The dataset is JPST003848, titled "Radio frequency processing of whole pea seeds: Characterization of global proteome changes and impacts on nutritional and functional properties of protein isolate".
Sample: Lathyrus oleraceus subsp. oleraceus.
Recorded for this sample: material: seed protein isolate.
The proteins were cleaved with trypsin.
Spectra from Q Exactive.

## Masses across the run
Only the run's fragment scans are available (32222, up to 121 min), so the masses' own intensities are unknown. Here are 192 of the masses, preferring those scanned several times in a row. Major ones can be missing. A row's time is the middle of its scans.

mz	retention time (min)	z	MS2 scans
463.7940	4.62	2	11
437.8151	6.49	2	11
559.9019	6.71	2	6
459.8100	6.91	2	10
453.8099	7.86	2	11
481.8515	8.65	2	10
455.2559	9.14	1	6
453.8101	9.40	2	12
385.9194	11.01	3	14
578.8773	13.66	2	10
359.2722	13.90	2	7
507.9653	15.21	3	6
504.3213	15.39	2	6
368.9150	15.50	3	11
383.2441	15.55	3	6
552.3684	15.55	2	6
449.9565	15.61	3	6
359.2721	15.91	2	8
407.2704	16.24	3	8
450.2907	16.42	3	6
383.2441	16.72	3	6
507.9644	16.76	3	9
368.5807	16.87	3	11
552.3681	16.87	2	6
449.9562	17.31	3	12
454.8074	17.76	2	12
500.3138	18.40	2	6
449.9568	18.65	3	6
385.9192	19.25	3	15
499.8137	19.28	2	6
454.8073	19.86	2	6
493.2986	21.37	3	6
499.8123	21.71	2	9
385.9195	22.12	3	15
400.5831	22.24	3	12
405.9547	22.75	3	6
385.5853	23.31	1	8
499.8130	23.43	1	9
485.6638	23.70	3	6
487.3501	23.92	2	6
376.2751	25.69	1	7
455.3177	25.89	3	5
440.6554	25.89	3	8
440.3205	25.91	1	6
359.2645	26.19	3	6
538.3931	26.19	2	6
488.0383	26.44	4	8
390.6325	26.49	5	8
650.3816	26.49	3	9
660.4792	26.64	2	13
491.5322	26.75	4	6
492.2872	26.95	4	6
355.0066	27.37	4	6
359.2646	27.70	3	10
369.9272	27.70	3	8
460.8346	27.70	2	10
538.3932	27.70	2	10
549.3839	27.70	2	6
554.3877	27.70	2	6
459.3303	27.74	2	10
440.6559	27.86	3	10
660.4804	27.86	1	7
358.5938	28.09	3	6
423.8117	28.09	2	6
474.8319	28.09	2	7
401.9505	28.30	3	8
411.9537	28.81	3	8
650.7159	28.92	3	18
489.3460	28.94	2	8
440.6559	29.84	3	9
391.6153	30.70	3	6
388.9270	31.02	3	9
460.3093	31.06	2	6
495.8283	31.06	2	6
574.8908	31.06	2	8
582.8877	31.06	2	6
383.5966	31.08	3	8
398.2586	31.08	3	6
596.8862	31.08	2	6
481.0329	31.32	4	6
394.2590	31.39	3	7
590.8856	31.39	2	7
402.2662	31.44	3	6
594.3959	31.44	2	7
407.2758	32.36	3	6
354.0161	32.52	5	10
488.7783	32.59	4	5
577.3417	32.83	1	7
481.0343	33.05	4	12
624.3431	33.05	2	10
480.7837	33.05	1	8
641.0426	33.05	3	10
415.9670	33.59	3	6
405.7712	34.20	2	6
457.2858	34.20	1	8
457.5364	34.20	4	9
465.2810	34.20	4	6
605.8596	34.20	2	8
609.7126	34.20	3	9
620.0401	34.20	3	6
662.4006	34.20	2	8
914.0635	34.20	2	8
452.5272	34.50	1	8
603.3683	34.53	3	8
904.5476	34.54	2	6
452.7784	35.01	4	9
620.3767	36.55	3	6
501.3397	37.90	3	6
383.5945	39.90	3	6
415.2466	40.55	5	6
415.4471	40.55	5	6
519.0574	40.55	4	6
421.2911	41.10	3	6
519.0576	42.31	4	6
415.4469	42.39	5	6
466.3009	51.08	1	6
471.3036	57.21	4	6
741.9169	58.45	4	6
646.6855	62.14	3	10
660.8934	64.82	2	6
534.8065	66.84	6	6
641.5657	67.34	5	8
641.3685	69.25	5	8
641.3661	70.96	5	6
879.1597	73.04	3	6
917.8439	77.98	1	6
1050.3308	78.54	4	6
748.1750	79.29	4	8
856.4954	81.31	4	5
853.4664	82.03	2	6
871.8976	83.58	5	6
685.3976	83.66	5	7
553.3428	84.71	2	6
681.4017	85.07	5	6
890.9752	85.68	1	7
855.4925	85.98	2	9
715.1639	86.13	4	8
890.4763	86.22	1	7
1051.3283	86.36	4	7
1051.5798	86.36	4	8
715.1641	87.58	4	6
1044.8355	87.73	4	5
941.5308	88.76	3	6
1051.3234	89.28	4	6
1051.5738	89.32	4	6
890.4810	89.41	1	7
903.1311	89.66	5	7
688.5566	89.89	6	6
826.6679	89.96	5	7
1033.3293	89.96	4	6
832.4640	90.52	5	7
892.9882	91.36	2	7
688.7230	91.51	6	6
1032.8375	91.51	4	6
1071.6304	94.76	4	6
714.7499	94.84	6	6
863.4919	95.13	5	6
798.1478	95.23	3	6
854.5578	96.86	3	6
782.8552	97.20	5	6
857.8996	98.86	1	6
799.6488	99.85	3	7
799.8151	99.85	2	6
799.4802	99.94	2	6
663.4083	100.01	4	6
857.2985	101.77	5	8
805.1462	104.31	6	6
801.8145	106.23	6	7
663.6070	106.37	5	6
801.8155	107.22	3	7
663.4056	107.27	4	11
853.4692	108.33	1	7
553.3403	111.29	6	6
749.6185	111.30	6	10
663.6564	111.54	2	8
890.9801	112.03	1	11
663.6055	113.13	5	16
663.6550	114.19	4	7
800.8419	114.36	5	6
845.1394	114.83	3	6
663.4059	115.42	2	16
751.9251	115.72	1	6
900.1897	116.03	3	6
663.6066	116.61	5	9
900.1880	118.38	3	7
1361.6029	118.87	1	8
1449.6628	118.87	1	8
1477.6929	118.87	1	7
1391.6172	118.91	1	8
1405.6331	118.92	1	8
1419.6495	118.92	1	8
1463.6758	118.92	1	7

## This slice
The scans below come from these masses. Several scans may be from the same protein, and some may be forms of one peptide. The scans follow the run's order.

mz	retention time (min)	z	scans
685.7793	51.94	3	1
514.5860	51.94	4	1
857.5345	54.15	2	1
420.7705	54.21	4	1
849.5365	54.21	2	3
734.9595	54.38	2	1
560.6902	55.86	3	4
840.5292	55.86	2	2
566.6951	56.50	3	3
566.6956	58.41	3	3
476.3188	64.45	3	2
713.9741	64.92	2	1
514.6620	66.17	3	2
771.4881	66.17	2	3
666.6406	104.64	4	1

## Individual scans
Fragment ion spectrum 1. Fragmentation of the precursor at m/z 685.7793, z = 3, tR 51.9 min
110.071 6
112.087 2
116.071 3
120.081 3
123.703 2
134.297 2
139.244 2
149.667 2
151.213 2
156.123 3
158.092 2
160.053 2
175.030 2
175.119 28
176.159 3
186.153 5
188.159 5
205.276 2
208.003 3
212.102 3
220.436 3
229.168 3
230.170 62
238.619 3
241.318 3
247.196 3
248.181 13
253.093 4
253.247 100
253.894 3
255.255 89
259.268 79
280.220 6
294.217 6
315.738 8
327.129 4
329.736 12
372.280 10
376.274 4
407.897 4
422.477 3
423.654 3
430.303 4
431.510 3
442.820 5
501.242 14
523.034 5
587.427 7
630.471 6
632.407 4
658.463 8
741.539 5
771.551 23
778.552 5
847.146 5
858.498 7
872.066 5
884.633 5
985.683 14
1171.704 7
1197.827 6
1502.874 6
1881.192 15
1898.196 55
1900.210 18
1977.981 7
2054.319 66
Interpretation: [+229.1629]-K[+229.1629]AILTVLK[+229.1629]PNDR
Confidence in the match: 0.99
Protein: Cupin type-1 domain-containing protein (KIW84_050650, A0A9D5AEW2)
Annotation: 112.087 -> R-NH3 immonium | 158.092 -> y1-NH3 | 175.119 -> y1 | 230.170 -> cleaved tag | 294.217 -> b1^2 | 327.129 -> int. PND | 329.736 -> b2^2 | 442.820 -> b4^2 | 501.242 -> y4 | 587.427 -> b1 | 630.471 -> a2 | 658.463 -> b2 | 771.551 -> b3 | 858.498 -> y5 | 884.633 -> b4 | 985.683 -> b5 | 1171.704 -> y8 | 1197.827 -> b7

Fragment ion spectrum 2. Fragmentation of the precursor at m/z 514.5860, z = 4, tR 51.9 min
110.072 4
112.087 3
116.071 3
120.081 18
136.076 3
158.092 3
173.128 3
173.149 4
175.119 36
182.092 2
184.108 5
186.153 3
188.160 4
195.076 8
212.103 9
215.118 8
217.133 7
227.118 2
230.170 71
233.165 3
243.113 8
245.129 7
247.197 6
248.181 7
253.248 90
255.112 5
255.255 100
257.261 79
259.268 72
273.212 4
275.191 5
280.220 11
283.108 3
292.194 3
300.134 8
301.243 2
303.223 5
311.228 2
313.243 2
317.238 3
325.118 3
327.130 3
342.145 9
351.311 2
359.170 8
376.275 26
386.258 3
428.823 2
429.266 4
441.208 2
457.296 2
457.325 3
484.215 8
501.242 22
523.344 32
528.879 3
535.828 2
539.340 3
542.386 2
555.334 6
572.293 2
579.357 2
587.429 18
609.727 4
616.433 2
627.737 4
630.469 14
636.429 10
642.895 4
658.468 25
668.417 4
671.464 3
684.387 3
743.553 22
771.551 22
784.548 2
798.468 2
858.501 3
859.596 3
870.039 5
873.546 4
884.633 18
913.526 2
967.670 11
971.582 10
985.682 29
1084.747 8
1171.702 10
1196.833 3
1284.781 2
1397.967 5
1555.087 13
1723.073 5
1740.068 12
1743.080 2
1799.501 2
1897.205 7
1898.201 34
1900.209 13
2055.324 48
Same neutral mass as scan 1, at another charge and at about the same time. The peaks in common include that scan's b2, b3, b4, b5, y1, y4, y5 and y8.
Interpretation: [+229.1629]-K[+229.1629]AILTVLK[+229.1629]PNDR
Confidence in the match: 0.99
Protein: Cupin type-1 domain-containing protein (KIW84_050650, A0A9D5AEW2)
Annotation: 112.087 -> R-NH3 immonium | 158.092 -> y1-NH3 | 175.119 -> y1 | 230.170 -> cleaved tag | 327.130 -> int. PND | 484.215 -> y4-NH3 | 501.242 -> y4 | 535.828 -> y7^2 | 587.429 -> b1 | 627.737 -> b11^3 | 630.469 -> a2 | 642.895 -> y9^2 | 658.468 -> b2 | 671.464 -> int. TVLK[+229.1629] | 684.387 -> int. K[+229.1629]PND | 743.553 -> a3 | 771.551 -> b3 | 858.501 -> y5 | 884.633 -> b4 | 967.670 -> b5-H2O | 971.582 -> y6 | 985.682 -> b5 | 1084.747 -> b6 | 1171.702 -> y8 | 1284.781 -> y9 | 1555.087 -> b8 | 2055.324 -> precursor

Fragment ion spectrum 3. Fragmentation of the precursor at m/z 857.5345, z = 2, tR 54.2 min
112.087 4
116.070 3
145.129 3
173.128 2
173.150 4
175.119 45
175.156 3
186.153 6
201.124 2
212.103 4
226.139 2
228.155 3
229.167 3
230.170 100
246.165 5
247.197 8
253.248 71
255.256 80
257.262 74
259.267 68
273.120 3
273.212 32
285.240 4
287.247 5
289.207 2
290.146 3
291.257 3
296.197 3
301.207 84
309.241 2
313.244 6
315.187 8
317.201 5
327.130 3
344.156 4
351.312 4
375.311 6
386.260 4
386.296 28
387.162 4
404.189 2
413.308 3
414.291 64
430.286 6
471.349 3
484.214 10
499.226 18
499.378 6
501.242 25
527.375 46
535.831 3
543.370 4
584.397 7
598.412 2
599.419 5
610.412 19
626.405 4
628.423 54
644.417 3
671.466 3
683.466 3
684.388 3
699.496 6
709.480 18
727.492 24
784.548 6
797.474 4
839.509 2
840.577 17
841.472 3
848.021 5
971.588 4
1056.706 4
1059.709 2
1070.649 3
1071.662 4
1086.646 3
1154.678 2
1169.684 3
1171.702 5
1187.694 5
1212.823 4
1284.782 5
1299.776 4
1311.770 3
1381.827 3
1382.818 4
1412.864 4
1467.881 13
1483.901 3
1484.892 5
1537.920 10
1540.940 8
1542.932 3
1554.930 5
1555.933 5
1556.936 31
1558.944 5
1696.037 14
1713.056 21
Interpretation: [+229.1629]-AILTVLK[+229.1629]P[+15.9949]NDR
Confidence in the match: 0.70
Protein: Cupin type-1 domain-containing protein (KIW84_050650, A0A9D5AEW2), if the peptide is right
Annotation: 112.087 -> R-NH3 immonium | 175.119 -> y1 | 230.170 -> cleaved tag | 273.120 -> y2-NH3 | 273.212 -> a1 | 290.146 -> y2 | 301.207 -> b1 | 386.296 -> a2 | 387.162 -> y3-NH3 | 404.189 -> y3 | 414.291 -> b2 | 499.226 -> y4-H2O | 499.378 -> a3 | 527.375 -> b3 | 584.397 -> int. LK[+229.1629]P[+15.9949] | 599.419 -> b7^2 | 610.412 -> b4-H2O | 628.423 -> b4 | 671.466 -> int. TVLK[+229.1629] | 683.466 -> int. VLK[+229.1629]P[+15.9949] | 699.496 -> a5 | 709.480 -> b5-H2O | 727.492 -> b5 | 840.577 -> b6 | 1086.646 -> y7 | 1169.684 -> y8-H2O | 1187.694 -> y8

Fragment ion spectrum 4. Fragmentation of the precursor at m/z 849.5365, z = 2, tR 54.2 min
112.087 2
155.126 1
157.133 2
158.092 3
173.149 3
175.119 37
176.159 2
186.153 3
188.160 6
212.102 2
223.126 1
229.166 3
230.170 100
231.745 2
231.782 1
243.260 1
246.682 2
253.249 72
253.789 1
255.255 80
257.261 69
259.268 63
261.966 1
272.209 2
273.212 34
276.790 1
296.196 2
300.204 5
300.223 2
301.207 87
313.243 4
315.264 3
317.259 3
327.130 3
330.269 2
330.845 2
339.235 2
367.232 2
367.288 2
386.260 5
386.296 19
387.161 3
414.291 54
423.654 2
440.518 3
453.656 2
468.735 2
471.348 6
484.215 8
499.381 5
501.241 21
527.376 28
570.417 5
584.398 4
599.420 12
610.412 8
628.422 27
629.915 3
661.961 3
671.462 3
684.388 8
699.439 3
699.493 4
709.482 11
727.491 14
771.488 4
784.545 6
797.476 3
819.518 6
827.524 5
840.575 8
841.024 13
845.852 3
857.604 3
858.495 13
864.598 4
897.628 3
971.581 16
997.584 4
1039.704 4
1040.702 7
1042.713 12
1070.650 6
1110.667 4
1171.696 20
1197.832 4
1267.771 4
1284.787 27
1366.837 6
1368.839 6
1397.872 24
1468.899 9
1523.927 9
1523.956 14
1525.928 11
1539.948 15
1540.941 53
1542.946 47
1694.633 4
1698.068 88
Relative to scan 2, the neutral mass is about 357.26 Da lighter. Recurring here: scan 2's y1, y4, y5, y6, y8 and y9. Shifted by that mass: scan 2's b2 to 301.207 (b1 here), b3 to 414.291 (b2 here), b4 to 527.376 (b3 here), b5 to 628.422 (b4 here), b6 to 727.491 (b5 here).
Interpretation: [+229.1629]-AILTVLK[+229.1629]PNDR
Confidence in the match: 0.99
Protein: Cupin type-1 domain-containing protein (KIW84_050650, A0A9D5AEW2)
Annotation: 112.087 -> R-NH3 immonium | 158.092 -> y1-NH3 | 175.119 -> y1 | 230.170 -> cleaved tag | 273.212 -> a1 | 301.207 -> b1 | 327.130 -> int. PND | 386.296 -> a2 | 387.161 -> y3-NH3 | 414.291 -> b2 | 484.215 -> y4-NH3 | 499.381 -> a3 | 501.241 -> y4 | 527.376 -> b3 | 570.417 -> int. VLK[+229.1629] | 599.420 -> b7^2 | 610.412 -> b4-H2O | 628.422 -> b4 | 671.462 -> int. TVLK[+229.1629] | 684.388 -> int. K[+229.1629]PND | 699.439 -> y10^2 | 699.493 -> a5 | 709.482 -> b5-H2O | 727.491 -> b5 | 840.575 -> b6 | 841.024 -> precursor-NH3^2 | 858.495 -> y5 | 971.581 -> y6 | 1070.650 -> y7 | 1171.696 -> y8 | 1197.832 -> b7 | 1284.787 -> y9 | 1397.872 -> y10 | 1523.956 -> b10 | 1698.068 -> precursor

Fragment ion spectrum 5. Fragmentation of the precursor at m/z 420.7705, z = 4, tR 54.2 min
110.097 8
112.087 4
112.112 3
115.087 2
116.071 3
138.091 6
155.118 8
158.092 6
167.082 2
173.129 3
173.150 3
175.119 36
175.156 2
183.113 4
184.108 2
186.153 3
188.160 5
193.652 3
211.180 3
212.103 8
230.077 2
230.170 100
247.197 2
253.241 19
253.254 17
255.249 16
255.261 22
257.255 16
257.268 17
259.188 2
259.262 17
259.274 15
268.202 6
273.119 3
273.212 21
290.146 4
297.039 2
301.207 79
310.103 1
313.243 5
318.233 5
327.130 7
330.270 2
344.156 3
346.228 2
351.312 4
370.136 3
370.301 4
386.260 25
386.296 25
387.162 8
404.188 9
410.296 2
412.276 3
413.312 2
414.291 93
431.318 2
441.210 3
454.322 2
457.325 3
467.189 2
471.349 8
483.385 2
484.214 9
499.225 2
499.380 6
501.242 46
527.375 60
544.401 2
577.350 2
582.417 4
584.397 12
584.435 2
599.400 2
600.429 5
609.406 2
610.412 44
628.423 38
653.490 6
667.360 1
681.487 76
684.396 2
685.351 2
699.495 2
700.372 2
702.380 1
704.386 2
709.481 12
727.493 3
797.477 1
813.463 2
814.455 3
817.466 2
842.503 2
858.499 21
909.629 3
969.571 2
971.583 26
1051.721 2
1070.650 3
Relative to scan 4, this peptide measures about 18.01 Da lighter. The peaks in common include that scan's b1, b2, b3, y1, y4, y5, y6 and y7. Shifted by that mass: scan 4's b4 to 610.412, b5 to 709.481.
Interpretation: [+229.1629]-AILT[-18.0106]VLK[+229.1629]PNDR
Confidence in the match: 0.80
Protein: Cupin type-1 domain-containing protein (KIW84_050650, A0A9D5AEW2), if the peptide is right
Annotation: 112.087 -> R-NH3 immonium | 155.118 -> int. T[-18.0106]V-CO | 158.092 -> y1-NH3 | 175.119 -> y1 | 183.113 -> int. T[-18.0106]V | 184.108 -> int. PN-CO | 212.103 -> int. PN | 230.077 -> int. ND | 230.170 -> cleaved tag | 273.119 -> y2-NH3 | 273.212 -> a1 | 290.146 -> y2 | 301.207 -> b1 | 327.130 -> int. PND | 386.296 -> a2 | 387.162 -> y3-NH3 | 404.188 -> y3 | 414.291 -> b2 | 471.349 -> int. LK[+229.1629] | 484.214 -> y4-NH3 | 499.380 -> a3 | 501.242 -> y4 | 527.375 -> b3 | 577.350 -> y8^2 | 582.417 -> a4 | 610.412 -> b4 | 681.487 -> a5 | 709.481 -> b5 | 858.499 -> y5 | 971.583 -> y6 | 1070.650 -> y7

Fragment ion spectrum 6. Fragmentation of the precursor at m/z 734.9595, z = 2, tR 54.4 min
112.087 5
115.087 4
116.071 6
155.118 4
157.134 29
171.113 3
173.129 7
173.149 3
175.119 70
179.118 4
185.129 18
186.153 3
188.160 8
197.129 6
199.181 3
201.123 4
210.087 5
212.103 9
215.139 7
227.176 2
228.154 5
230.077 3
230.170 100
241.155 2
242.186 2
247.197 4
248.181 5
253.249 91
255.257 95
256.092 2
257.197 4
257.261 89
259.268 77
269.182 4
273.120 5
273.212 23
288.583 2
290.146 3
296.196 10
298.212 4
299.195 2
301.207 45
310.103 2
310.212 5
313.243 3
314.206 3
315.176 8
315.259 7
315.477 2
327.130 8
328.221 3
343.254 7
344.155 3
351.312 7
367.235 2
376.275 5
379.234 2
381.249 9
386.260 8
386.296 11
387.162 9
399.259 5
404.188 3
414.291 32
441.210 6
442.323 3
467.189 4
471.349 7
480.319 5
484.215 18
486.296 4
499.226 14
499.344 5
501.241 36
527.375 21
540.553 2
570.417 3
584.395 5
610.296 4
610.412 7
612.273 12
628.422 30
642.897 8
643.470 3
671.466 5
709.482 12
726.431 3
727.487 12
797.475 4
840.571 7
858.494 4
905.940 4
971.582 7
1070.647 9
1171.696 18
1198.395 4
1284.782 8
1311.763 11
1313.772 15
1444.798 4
Relative to scan 4, this peptide measures about 229.15 Da lighter. Shared peaks include scan 4's y1, y4, y5, y6, y7, y8 and y9. Moved by the same mass: scan 4's b4 to 399.259.
Interpretation: AILTVLK[+229.1629]PNDR
Confidence in the match: 0.99
Protein: Cupin type-1 domain-containing protein (KIW84_050650, A0A9D5AEW2)
Annotation: 112.087 -> R-NH3 immonium | 157.134 -> a2 | 175.119 -> y1 | 185.129 -> b2 | 230.170 -> cleaved tag | 273.120 -> y2-NH3 | 290.146 -> y2 | 296.196 -> int. LTV-H2O | 298.212 -> b3 | 310.212 -> int. ILT-H2O | 314.206 -> int. LTV | 327.130 -> int. PND | 328.221 -> int. ILT | 381.249 -> b4-H2O | 387.162 -> y3-NH3 | 399.259 -> b4 | 404.188 -> y3 | 480.319 -> b5-H2O | 484.215 -> y4-NH3 | 486.296 -> y6^2 | 501.241 -> y4 | 570.417 -> int. VLK[+229.1629] | 642.897 -> y9^2 | 671.466 -> int. TVLK[+229.1629] | 858.494 -> y5 | 971.582 -> y6 | 1070.647 -> y7 | 1171.696 -> y8 | 1284.782 -> y9

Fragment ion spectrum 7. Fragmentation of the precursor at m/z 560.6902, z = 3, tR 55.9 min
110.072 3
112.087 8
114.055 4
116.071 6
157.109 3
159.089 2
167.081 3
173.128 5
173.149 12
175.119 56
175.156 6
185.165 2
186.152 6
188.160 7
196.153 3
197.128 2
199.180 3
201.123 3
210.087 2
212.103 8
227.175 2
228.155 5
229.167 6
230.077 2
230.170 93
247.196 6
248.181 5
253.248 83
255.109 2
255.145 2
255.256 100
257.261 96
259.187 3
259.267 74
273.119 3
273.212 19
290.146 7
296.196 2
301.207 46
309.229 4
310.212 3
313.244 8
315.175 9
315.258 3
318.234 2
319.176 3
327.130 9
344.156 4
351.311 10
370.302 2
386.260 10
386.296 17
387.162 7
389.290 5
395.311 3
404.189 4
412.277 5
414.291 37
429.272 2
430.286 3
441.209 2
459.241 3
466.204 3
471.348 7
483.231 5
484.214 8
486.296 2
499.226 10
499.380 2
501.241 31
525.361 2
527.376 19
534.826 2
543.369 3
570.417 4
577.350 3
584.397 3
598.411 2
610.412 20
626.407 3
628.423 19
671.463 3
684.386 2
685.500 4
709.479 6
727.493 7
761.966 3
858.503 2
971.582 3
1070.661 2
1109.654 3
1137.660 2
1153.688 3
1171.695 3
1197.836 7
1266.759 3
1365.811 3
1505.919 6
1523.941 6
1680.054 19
Against scan 4, the neutral mass is about 18.01 Da lighter. Shared peaks include scan 4's b1, b2, b3, y1, y4, y5, y6 and y7. Moved by the same mass: that scan's b4 to 610.412, b5 to 709.479, y8 to 1153.688.
Interpretation: [+229.1629]-AILT[-18.0106]VLK[+229.1629]PNDR
Confidence in the match: 0.75
Protein: Cupin type-1 domain-containing protein (KIW84_050650, A0A9D5AEW2), if the peptide is right
Annotation: 112.087 -> R-NH3 immonium | 157.109 -> y1-H2O | 175.119 -> y1 | 230.170 -> cleaved tag | 273.119 -> y2-NH3 | 273.212 -> a1 | 290.146 -> y2 | 296.196 -> int. LT[-18.0106]V | 301.207 -> b1 | 310.212 -> int. ILT[-18.0106] | 327.130 -> int. PND | 386.296 -> a2 | 387.162 -> y3-NH3 | 404.189 -> y3 | 414.291 -> b2 | 483.231 -> y4-H2O | 484.214 -> y4-NH3 | 486.296 -> y6^2 | 499.380 -> a3 | 501.241 -> y4 | 527.376 -> b3 | 570.417 -> int. VLK[+229.1629] | 577.350 -> y8^2 | 610.412 -> b4 | 684.386 -> int. K[+229.1629]PND | 709.479 -> b5 | 858.503 -> y5 | 971.582 -> y6 | 1070.661 -> y7 | 1153.688 -> y8 | 1680.054 -> precursor

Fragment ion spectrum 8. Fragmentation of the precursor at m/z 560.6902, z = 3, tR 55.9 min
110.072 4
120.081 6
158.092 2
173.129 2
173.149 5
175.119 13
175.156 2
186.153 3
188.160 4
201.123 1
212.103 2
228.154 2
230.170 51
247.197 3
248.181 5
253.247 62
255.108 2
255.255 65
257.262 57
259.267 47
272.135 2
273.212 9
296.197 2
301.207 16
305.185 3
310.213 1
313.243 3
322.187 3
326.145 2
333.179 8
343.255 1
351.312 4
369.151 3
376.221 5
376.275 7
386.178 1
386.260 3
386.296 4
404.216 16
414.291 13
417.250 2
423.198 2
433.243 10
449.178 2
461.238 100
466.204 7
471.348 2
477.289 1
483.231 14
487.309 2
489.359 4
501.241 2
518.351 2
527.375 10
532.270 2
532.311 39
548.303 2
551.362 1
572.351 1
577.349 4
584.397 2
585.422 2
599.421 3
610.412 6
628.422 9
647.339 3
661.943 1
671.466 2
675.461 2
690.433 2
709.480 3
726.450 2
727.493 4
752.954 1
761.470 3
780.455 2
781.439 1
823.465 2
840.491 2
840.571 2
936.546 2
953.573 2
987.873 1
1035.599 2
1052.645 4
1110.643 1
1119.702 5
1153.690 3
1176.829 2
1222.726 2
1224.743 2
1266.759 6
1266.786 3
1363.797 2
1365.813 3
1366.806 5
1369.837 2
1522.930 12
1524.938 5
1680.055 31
Against scan 4, this peptide measures about 18.01 Da lighter. Shared peaks include scan 4's b1, b2, b3, b4, b5, b6, b7^2 and y1. Moved by the same mass: that scan's y4 to 483.231, y5 to 840.491, y6 to 953.573, y7 to 1052.645, y8 to 1153.690.
Interpretation: [+229.1629]-AILTVLK[+229.1629]PND[-18.0106]R
Confidence in the match: 0.90
Protein: Cupin type-1 domain-containing protein (KIW84_050650, A0A9D5AEW2)
Annotation: 158.092 -> y1-NH3 | 175.119 -> y1 | 230.170 -> cleaved tag | 255.108 -> y2-NH3 | 272.135 -> y2 | 273.212 -> a1 | 301.207 -> b1 | 369.151 -> y3-NH3 | 386.178 -> y3 | 386.296 -> a2 | 414.291 -> b2 | 466.204 -> y4-NH3 | 477.289 -> y6^2 | 483.231 -> y4 | 527.375 -> b3 | 577.349 -> y8^2 | 599.421 -> b7^2 | 610.412 -> b4-H2O | 628.422 -> b4 | 690.433 -> y10^2 | 709.480 -> b5-H2O | 727.493 -> b5 | 823.465 -> y5-NH3 | 840.491 -> y5 | 840.571 -> b6 | 936.546 -> y6-NH3 | 953.573 -> y6 | 1052.645 -> y7 | 1153.690 -> y8 | 1680.055 -> precursor

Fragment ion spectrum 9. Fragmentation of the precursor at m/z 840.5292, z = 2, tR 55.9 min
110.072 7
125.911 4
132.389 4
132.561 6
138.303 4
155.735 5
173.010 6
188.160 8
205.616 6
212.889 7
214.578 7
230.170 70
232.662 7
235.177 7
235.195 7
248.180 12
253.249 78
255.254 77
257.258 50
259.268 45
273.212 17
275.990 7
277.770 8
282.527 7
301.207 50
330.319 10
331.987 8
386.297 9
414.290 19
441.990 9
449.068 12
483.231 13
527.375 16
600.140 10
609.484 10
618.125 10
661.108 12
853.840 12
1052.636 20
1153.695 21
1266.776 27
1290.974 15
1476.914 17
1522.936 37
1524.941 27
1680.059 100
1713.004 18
The same neutral mass as scan 8, in a different charge state and at about the same time. Shared peaks include that scan's b1, b2, b3, y4, y7 and y8.
Interpretation: [+229.1629]-AILTVLK[+229.1629]PND[-18.0106]R
Confidence in the match: 0.85
Protein: Cupin type-1 domain-containing protein (KIW84_050650, A0A9D5AEW2)
Annotation: 230.170 -> cleaved tag | 273.212 -> a1 | 301.207 -> b1 | 386.297 -> a2 | 414.290 -> b2 | 483.231 -> y4 | 527.375 -> b3 | 1052.636 -> y7 | 1153.695 -> y8 | 1266.776 -> y9 | 1680.059 -> precursor

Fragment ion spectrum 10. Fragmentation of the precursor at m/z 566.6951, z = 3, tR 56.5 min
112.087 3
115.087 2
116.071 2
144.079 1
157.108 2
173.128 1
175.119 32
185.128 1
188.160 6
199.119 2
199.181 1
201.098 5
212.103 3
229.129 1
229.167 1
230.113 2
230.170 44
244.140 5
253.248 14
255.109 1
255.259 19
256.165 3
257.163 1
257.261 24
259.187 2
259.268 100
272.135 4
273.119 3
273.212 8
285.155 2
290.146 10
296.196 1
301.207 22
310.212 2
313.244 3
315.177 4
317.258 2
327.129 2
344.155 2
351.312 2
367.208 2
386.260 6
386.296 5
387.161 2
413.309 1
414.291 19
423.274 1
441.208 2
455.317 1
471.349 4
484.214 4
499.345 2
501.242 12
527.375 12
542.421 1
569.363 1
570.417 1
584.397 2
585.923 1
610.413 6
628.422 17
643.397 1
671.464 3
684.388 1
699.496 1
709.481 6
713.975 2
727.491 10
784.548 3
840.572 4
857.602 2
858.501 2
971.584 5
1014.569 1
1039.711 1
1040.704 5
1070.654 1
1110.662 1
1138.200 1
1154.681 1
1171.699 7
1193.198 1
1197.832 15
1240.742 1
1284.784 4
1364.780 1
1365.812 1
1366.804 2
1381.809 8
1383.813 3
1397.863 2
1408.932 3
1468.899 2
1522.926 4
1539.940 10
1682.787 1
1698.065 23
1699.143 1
Same neutral mass as scan 4, at another charge, but 2 min later. Recurring here: scan 4's y1, y4, y5, y6, y7, y8, y9 and y10.
Interpretation: [+229.1629]-AILTVLK[+229.1629]PNDR
Confidence in the match: 0.99
Protein: Cupin type-1 domain-containing protein (KIW84_050650, A0A9D5AEW2)
Annotation: 112.087 -> R-NH3 immonium | 157.108 -> y1-H2O | 175.119 -> y1 | 230.170 -> cleaved tag | 272.135 -> y2-H2O | 273.119 -> y2-NH3 | 273.212 -> a1 | 290.146 -> y2 | 301.207 -> b1 | 327.129 -> int. PND | 386.296 -> a2 | 387.161 -> y3-NH3 | 414.291 -> b2 | 484.214 -> y4-NH3 | 501.242 -> y4 | 527.375 -> b3 | 569.363 -> int. K[+229.1629]PN | 570.417 -> int. VLK[+229.1629] | 610.413 -> b4-H2O | 628.422 -> b4 | 671.464 -> int. TVLK[+229.1629] | 684.388 -> int. K[+229.1629]PND | 699.496 -> a5 | 709.481 -> b5-H2O | 727.491 -> b5 | 840.572 -> b6 | 858.501 -> y5 | 971.584 -> y6 | 1070.654 -> y7 | 1154.681 -> y8-NH3 | 1171.699 -> y8 | 1197.832 -> b7 | 1284.784 -> y9 | 1397.863 -> y10 | 1408.932 -> b9 | 1698.065 -> precursor

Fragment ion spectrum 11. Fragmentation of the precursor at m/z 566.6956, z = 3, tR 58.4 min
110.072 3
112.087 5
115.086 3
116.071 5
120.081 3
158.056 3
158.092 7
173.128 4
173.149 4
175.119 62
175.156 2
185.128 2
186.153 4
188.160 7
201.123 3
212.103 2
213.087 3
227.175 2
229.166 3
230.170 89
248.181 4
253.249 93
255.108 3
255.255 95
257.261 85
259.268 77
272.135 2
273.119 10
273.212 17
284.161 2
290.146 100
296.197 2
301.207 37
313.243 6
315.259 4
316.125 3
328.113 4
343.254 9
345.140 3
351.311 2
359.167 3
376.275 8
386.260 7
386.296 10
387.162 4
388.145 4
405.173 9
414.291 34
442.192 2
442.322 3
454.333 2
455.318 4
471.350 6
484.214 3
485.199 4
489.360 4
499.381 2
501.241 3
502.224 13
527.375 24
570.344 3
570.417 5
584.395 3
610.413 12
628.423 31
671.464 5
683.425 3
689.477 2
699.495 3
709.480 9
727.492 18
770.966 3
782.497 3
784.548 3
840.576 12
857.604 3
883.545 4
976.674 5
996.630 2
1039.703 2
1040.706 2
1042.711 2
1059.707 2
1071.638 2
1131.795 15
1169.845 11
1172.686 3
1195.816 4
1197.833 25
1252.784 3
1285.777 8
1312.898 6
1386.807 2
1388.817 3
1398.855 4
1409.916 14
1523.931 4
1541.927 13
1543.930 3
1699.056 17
The same precursor as scan 10, but 2 min later. Recurring here: scan 10's b3, b4, b5, b6, b7, y1, y2 and y4.
Interpretation: [+229.1629]-AILTVLK[+229.1629]PNDR
Confidence in the match: 0.99
Protein: Cupin type-1 domain-containing protein (KIW84_050650, A0A9D5AEW2)
Annotation: 112.087 -> R-NH3 immonium | 158.092 -> y1-NH3 | 175.119 -> y1 | 230.170 -> cleaved tag | 272.135 -> y2-H2O | 273.119 -> y2-NH3 | 273.212 -> a1 | 290.146 -> y2 | 301.207 -> b1 | 386.296 -> a2 | 387.162 -> y3-NH3 | 414.291 -> b2 | 484.214 -> y4-NH3 | 499.381 -> a3 | 501.241 -> y4 | 527.375 -> b3 | 570.417 -> int. VLK[+229.1629] | 610.413 -> b4-H2O | 628.423 -> b4 | 671.464 -> int. TVLK[+229.1629] | 699.495 -> a5 | 709.480 -> b5-H2O | 727.492 -> b5 | 840.576 -> b6 | 1169.845 -> a7 | 1197.833 -> b7

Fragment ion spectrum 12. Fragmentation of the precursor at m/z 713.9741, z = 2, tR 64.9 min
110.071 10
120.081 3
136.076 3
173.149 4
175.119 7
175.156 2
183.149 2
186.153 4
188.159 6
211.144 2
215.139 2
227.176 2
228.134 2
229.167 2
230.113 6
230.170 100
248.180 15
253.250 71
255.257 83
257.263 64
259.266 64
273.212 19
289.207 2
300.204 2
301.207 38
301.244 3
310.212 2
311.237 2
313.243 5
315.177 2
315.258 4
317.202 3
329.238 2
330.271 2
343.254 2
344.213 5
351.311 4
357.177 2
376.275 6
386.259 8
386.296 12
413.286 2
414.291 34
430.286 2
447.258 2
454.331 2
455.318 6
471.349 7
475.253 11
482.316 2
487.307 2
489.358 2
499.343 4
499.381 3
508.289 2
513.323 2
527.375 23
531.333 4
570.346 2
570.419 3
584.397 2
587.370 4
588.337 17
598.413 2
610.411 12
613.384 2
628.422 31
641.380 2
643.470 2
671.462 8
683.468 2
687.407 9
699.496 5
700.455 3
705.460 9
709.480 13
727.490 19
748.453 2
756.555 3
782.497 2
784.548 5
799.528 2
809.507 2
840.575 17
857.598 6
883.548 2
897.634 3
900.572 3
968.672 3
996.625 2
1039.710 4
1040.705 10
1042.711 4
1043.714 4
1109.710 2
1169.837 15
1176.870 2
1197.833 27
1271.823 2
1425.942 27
Compared with scan 4, this peptide measures about 271.12 Da lighter. Shared peaks include scan 4's b1, b2, b3, b4, b5, b6 and b7. Shifted by that mass: that scan's y4 to 230.113 (y2 here), y5 to 587.370 (y3 here), y6 to 700.455 (y4 here), y7 to 799.528 (y5 here), y8 to 900.572 (y6 here).
Interpretation: [+229.1629]-AILTVLK[+229.1629]PN
Confidence in the match: 0.99
Protein: Cupin type-1 domain-containing protein (KIW84_050650, A0A9D5AEW2)
Annotation: 230.113 -> y2 | 230.170 -> cleaved tag | 273.212 -> a1 | 301.207 -> b1 | 386.296 -> a2 | 414.291 -> b2 | 499.381 -> a3 | 527.375 -> b3 | 570.346 -> y3-NH3 | 570.419 -> int. VLK[+229.1629] | 587.370 -> y3 | 610.411 -> b4-H2O | 628.422 -> b4 | 671.462 -> int. TVLK[+229.1629] | 699.496 -> a5 | 700.455 -> y4 | 705.460 -> precursor-NH3^2 | 709.480 -> b5-H2O | 727.490 -> b5 | 782.497 -> y5-NH3 | 799.528 -> y5 | 840.575 -> b6 | 883.548 -> y6-NH3 | 900.572 -> y6 | 996.625 -> y7-NH3 | 1109.710 -> y8-NH3 | 1169.837 -> a7 | 1197.833 -> b7

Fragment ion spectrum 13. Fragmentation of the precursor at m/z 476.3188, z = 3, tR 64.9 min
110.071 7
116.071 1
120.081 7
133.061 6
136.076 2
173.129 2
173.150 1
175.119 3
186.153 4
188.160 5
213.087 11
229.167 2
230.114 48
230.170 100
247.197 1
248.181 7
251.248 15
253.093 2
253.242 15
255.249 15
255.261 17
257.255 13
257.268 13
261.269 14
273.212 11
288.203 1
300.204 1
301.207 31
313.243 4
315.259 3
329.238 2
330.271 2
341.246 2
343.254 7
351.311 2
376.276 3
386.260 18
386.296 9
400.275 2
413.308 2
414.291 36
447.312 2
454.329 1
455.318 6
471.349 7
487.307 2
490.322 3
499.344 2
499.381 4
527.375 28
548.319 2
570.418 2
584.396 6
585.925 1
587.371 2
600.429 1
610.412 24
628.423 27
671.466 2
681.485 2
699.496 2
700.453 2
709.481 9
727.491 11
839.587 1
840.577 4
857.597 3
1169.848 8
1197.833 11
The same neutral mass as scan 12, in a different charge state and at about the same time. Shared peaks include that scan's b3, b4, b5, b6, b7, y2, y3 and y4.
Interpretation: [+229.1629]-AILTVLK[+229.1629]PN
Confidence in the match: 0.99
Protein: Cupin type-1 domain-containing protein (KIW84_050650, A0A9D5AEW2)
Annotation: 133.061 -> y1 | 213.087 -> y2-NH3 | 230.114 -> y2 | 230.170 -> cleaved tag | 273.212 -> a1 | 301.207 -> b1 | 386.296 -> a2 | 414.291 -> b2 | 455.318 -> int. K[+229.1629]P | 471.349 -> int. LK[+229.1629] | 499.381 -> a3 | 527.375 -> b3 | 570.418 -> int. VLK[+229.1629] | 587.371 -> y3 | 600.429 -> a4 | 610.412 -> b4-H2O | 628.423 -> b4 | 671.466 -> int. TVLK[+229.1629] | 699.496 -> a5 | 700.453 -> y4 | 709.481 -> b5-H2O | 727.491 -> b5 | 840.577 -> b6 | 1197.833 -> b7

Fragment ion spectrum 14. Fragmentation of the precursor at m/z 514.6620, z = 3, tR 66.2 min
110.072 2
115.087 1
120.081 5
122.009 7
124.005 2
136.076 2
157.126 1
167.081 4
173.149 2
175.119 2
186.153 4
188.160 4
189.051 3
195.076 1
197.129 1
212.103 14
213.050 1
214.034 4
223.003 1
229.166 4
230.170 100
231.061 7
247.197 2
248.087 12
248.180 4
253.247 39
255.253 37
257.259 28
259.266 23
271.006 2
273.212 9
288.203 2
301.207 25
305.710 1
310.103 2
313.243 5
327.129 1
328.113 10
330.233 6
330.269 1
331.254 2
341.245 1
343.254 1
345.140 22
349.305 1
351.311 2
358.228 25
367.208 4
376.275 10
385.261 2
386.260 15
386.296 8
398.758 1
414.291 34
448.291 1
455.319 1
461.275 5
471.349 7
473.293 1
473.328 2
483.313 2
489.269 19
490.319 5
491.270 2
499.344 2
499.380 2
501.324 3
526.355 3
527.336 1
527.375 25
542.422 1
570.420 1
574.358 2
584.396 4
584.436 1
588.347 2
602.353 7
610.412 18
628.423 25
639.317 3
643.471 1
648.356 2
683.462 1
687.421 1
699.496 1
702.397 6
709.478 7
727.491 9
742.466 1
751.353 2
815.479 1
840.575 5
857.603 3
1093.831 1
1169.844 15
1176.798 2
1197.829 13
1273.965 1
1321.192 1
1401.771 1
Against scan 13, the neutral mass is about 115.03 Da heavier. Shared peaks include that scan's b1, b2, b3, b4, b5, b6 and b7. Moved by the same mass: that scan's y1 to 248.087 (y2 here), y2 to 345.140 (y3 here), y3 to 702.397 (y4 here), y4 to 815.479 (y5 here).
Interpretation: [+229.1629]-AILTVLK[+229.1629]PND
Confidence in the match: 0.99
Protein: Cupin type-1 domain-containing protein (KIW84_050650, A0A9D5AEW2)
Annotation: 230.170 -> cleaved tag | 231.061 -> y2-NH3 | 248.087 -> y2 | 273.212 -> a1 | 301.207 -> b1 | 327.129 -> y3-H2O | 328.113 -> y3-NH3 | 345.140 -> y3 | 386.296 -> a2 | 414.291 -> b2 | 499.380 -> a3 | 527.375 -> b3 | 570.420 -> int. VLK[+229.1629] | 610.412 -> b4-H2O | 628.423 -> b4 | 699.496 -> a5 | 702.397 -> y4 | 709.478 -> b5-H2O | 727.491 -> b5 | 815.479 -> y5 | 840.575 -> b6 | 1169.844 -> a7 | 1197.829 -> b7

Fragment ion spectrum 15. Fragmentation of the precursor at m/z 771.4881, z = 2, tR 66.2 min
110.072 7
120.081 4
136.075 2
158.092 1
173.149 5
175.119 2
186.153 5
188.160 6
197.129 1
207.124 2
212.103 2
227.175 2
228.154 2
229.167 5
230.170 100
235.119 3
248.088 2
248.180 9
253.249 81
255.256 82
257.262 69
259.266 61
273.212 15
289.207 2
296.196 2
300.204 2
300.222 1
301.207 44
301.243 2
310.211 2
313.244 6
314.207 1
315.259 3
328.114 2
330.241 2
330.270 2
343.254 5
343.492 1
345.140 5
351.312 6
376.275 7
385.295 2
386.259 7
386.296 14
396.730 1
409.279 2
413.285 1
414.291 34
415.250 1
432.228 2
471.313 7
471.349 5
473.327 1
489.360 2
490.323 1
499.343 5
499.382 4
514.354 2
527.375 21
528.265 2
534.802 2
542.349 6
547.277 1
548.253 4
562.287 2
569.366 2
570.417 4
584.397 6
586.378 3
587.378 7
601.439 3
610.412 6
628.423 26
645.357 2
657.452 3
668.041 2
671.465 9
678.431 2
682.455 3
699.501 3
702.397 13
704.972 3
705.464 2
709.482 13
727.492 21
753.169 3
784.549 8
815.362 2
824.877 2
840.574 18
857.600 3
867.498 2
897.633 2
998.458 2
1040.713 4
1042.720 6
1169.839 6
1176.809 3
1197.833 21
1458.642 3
Same neutral mass as scan 14, in a different charge state and at about the same time. The peaks in common include that scan's b3, b4, b5, b6, b7, y2, y3 and y4.
Interpretation: [+229.1629]-AILTVLK[+229.1629]PND
Confidence in the match: 0.99
Protein: Cupin type-1 domain-containing protein (KIW84_050650, A0A9D5AEW2)
Annotation: 230.170 -> cleaved tag | 248.088 -> y2 | 273.212 -> a1 | 296.196 -> int. LTV-H2O | 301.207 -> b1 | 314.207 -> int. LTV | 328.114 -> y3-NH3 | 345.140 -> y3 | 386.296 -> a2 | 414.291 -> b2 | 499.382 -> a3 | 527.375 -> b3 | 570.417 -> int. VLK[+229.1629] | 610.412 -> b4-H2O | 628.423 -> b4 | 671.465 -> int. TVLK[+229.1629] | 699.501 -> a5 | 702.397 -> y4 | 704.972 -> b9^2 | 709.482 -> b5-H2O | 727.492 -> b5 | 840.574 -> b6 | 1169.839 -> a7 | 1197.833 -> b7

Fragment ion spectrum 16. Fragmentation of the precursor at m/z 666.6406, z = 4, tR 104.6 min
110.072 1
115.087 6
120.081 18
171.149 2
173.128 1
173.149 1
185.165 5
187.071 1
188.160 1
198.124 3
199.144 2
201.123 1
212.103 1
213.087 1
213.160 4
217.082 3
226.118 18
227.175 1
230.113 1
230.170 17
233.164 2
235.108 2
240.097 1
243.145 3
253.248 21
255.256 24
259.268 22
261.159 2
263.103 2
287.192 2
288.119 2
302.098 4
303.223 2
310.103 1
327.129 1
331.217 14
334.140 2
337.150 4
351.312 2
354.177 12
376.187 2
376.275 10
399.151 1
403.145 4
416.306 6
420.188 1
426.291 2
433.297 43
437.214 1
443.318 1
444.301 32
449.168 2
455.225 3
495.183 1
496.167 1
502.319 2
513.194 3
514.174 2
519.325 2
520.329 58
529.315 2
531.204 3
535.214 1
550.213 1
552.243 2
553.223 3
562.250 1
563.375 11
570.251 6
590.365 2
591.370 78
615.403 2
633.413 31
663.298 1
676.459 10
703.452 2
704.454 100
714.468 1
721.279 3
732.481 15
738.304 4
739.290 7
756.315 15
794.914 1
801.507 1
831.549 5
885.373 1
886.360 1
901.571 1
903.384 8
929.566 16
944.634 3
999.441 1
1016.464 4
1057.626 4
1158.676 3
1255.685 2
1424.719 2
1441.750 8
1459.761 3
Interpretation: [+229.1629]-TIFLPQQTDADFILVVLSGK[+229.1629]
Confidence in the match: 0.99
Protein: Cupin type-1 domain-containing protein (KIW84_050650, A0A9D5AEW2)
Annotation: 120.081 -> F immonium | 171.149 -> int. VV-CO | 173.128 -> int. LS-CO | 185.165 -> int. LV-CO | 187.071 -> int. DA | 198.124 -> int. PQ-CO | 199.144 -> int. VV | 201.123 -> int. LS | 212.103 -> int. QT-H2O | 213.160 -> int. LV | 217.082 -> int. TD | 226.118 -> int. PQ | 227.175 -> int. IL | 230.113 -> int. QT | 230.170 -> cleaved tag | 233.164 -> int. IF-CO | 235.108 -> int. DF-CO | 261.159 -> int. IF | 263.103 -> int. DF | 288.119 -> int. TDA | 302.098 -> int. DAD | 303.223 -> a1 | 331.217 -> b1 | 334.140 -> int. ADF | 354.177 -> int. PQQ | 376.187 -> int. DFI | 376.275 -> y1 | 403.145 -> int. TDAD | 416.306 -> a2 | 426.291 -> b2-H2O | 433.297 -> y2 | 444.301 -> b2 | 449.168 -> int. DADF | 455.225 -> int. PQQT | 502.319 -> y3-H2O | 520.329 -> y3 | 563.375 -> a3 | 570.251 -> int. PQQTD | 591.370 -> b3 | 615.403 -> y4-H2O | 633.413 -> y4 | 676.459 -> a4 | 704.454 -> b4 | 714.468 -> y5-H2O | 732.481 -> y5 | 801.507 -> b5 | 831.549 -> y6 | 901.571 -> a6 | 929.566 -> b6 | 944.634 -> y7 | 1057.626 -> b7 | 1158.676 -> b8 | 1255.685 -> b9-H2O | 1441.750 -> b11-H2O | 1459.761 -> b11

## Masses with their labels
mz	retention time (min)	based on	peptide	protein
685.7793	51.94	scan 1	[+229.1629]-K[+229.1629]AILTVLK[+229.1629]PNDR	Cupin type-1 domain-containing protein (A0A9D5AEW2)
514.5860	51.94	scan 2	[+229.1629]-K[+229.1629]AILTVLK[+229.1629]PNDR	Cupin type-1 domain-containing protein (A0A9D5AEW2)
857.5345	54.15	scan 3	[+229.1629]-AILTVLK[+229.1629]P[+15.9949]NDR (uncertain)	Cupin type-1 domain-containing protein (A0A9D5AEW2), if the peptide is right
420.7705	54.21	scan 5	[+229.1629]-AILT[-18.0106]VLK[+229.1629]PNDR (uncertain)	Cupin type-1 domain-containing protein (A0A9D5AEW2), if the peptide is right
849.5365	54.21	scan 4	[+229.1629]-AILTVLK[+229.1629]PNDR	Cupin type-1 domain-containing protein (A0A9D5AEW2)
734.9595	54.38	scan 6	AILTVLK[+229.1629]PNDR	Cupin type-1 domain-containing protein (A0A9D5AEW2)
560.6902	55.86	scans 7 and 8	[+229.1629]-AILTVLK[+229.1629]PND[-18.0106]R	Cupin type-1 domain-containing protein (A0A9D5AEW2)
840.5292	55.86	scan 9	[+229.1629]-AILTVLK[+229.1629]PND[-18.0106]R	Cupin type-1 domain-containing protein (A0A9D5AEW2)
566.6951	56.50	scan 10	[+229.1629]-AILTVLK[+229.1629]PNDR	Cupin type-1 domain-containing protein (A0A9D5AEW2)
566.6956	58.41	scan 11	[+229.1629]-AILTVLK[+229.1629]PNDR	Cupin type-1 domain-containing protein (A0A9D5AEW2)
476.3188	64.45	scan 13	[+229.1629]-AILTVLK[+229.1629]PN	Cupin type-1 domain-containing protein (A0A9D5AEW2)
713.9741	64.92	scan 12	[+229.1629]-AILTVLK[+229.1629]PN	Cupin type-1 domain-containing protein (A0A9D5AEW2)
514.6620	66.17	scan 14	[+229.1629]-AILTVLK[+229.1629]PND	Cupin type-1 domain-containing protein (A0A9D5AEW2)
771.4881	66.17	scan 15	[+229.1629]-AILTVLK[+229.1629]PND	Cupin type-1 domain-containing protein (A0A9D5AEW2)
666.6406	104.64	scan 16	[+229.1629]-TIFLPQQTDADFILVVLSGK[+229.1629]	Cupin type-1 domain-containing protein (A0A9D5AEW2)

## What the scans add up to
- Scans 1, 2, 4, 6, 8, 9, 10, 11, 12, 13, 14, 15 and 16: 5 peptides of Cupin type-1 domain-containing protein (KIW84_050650, A0A9D5AEW2). These scans cover residues 84-114 of its 463 residues. Scans 3, 5 and 7 may belong here too.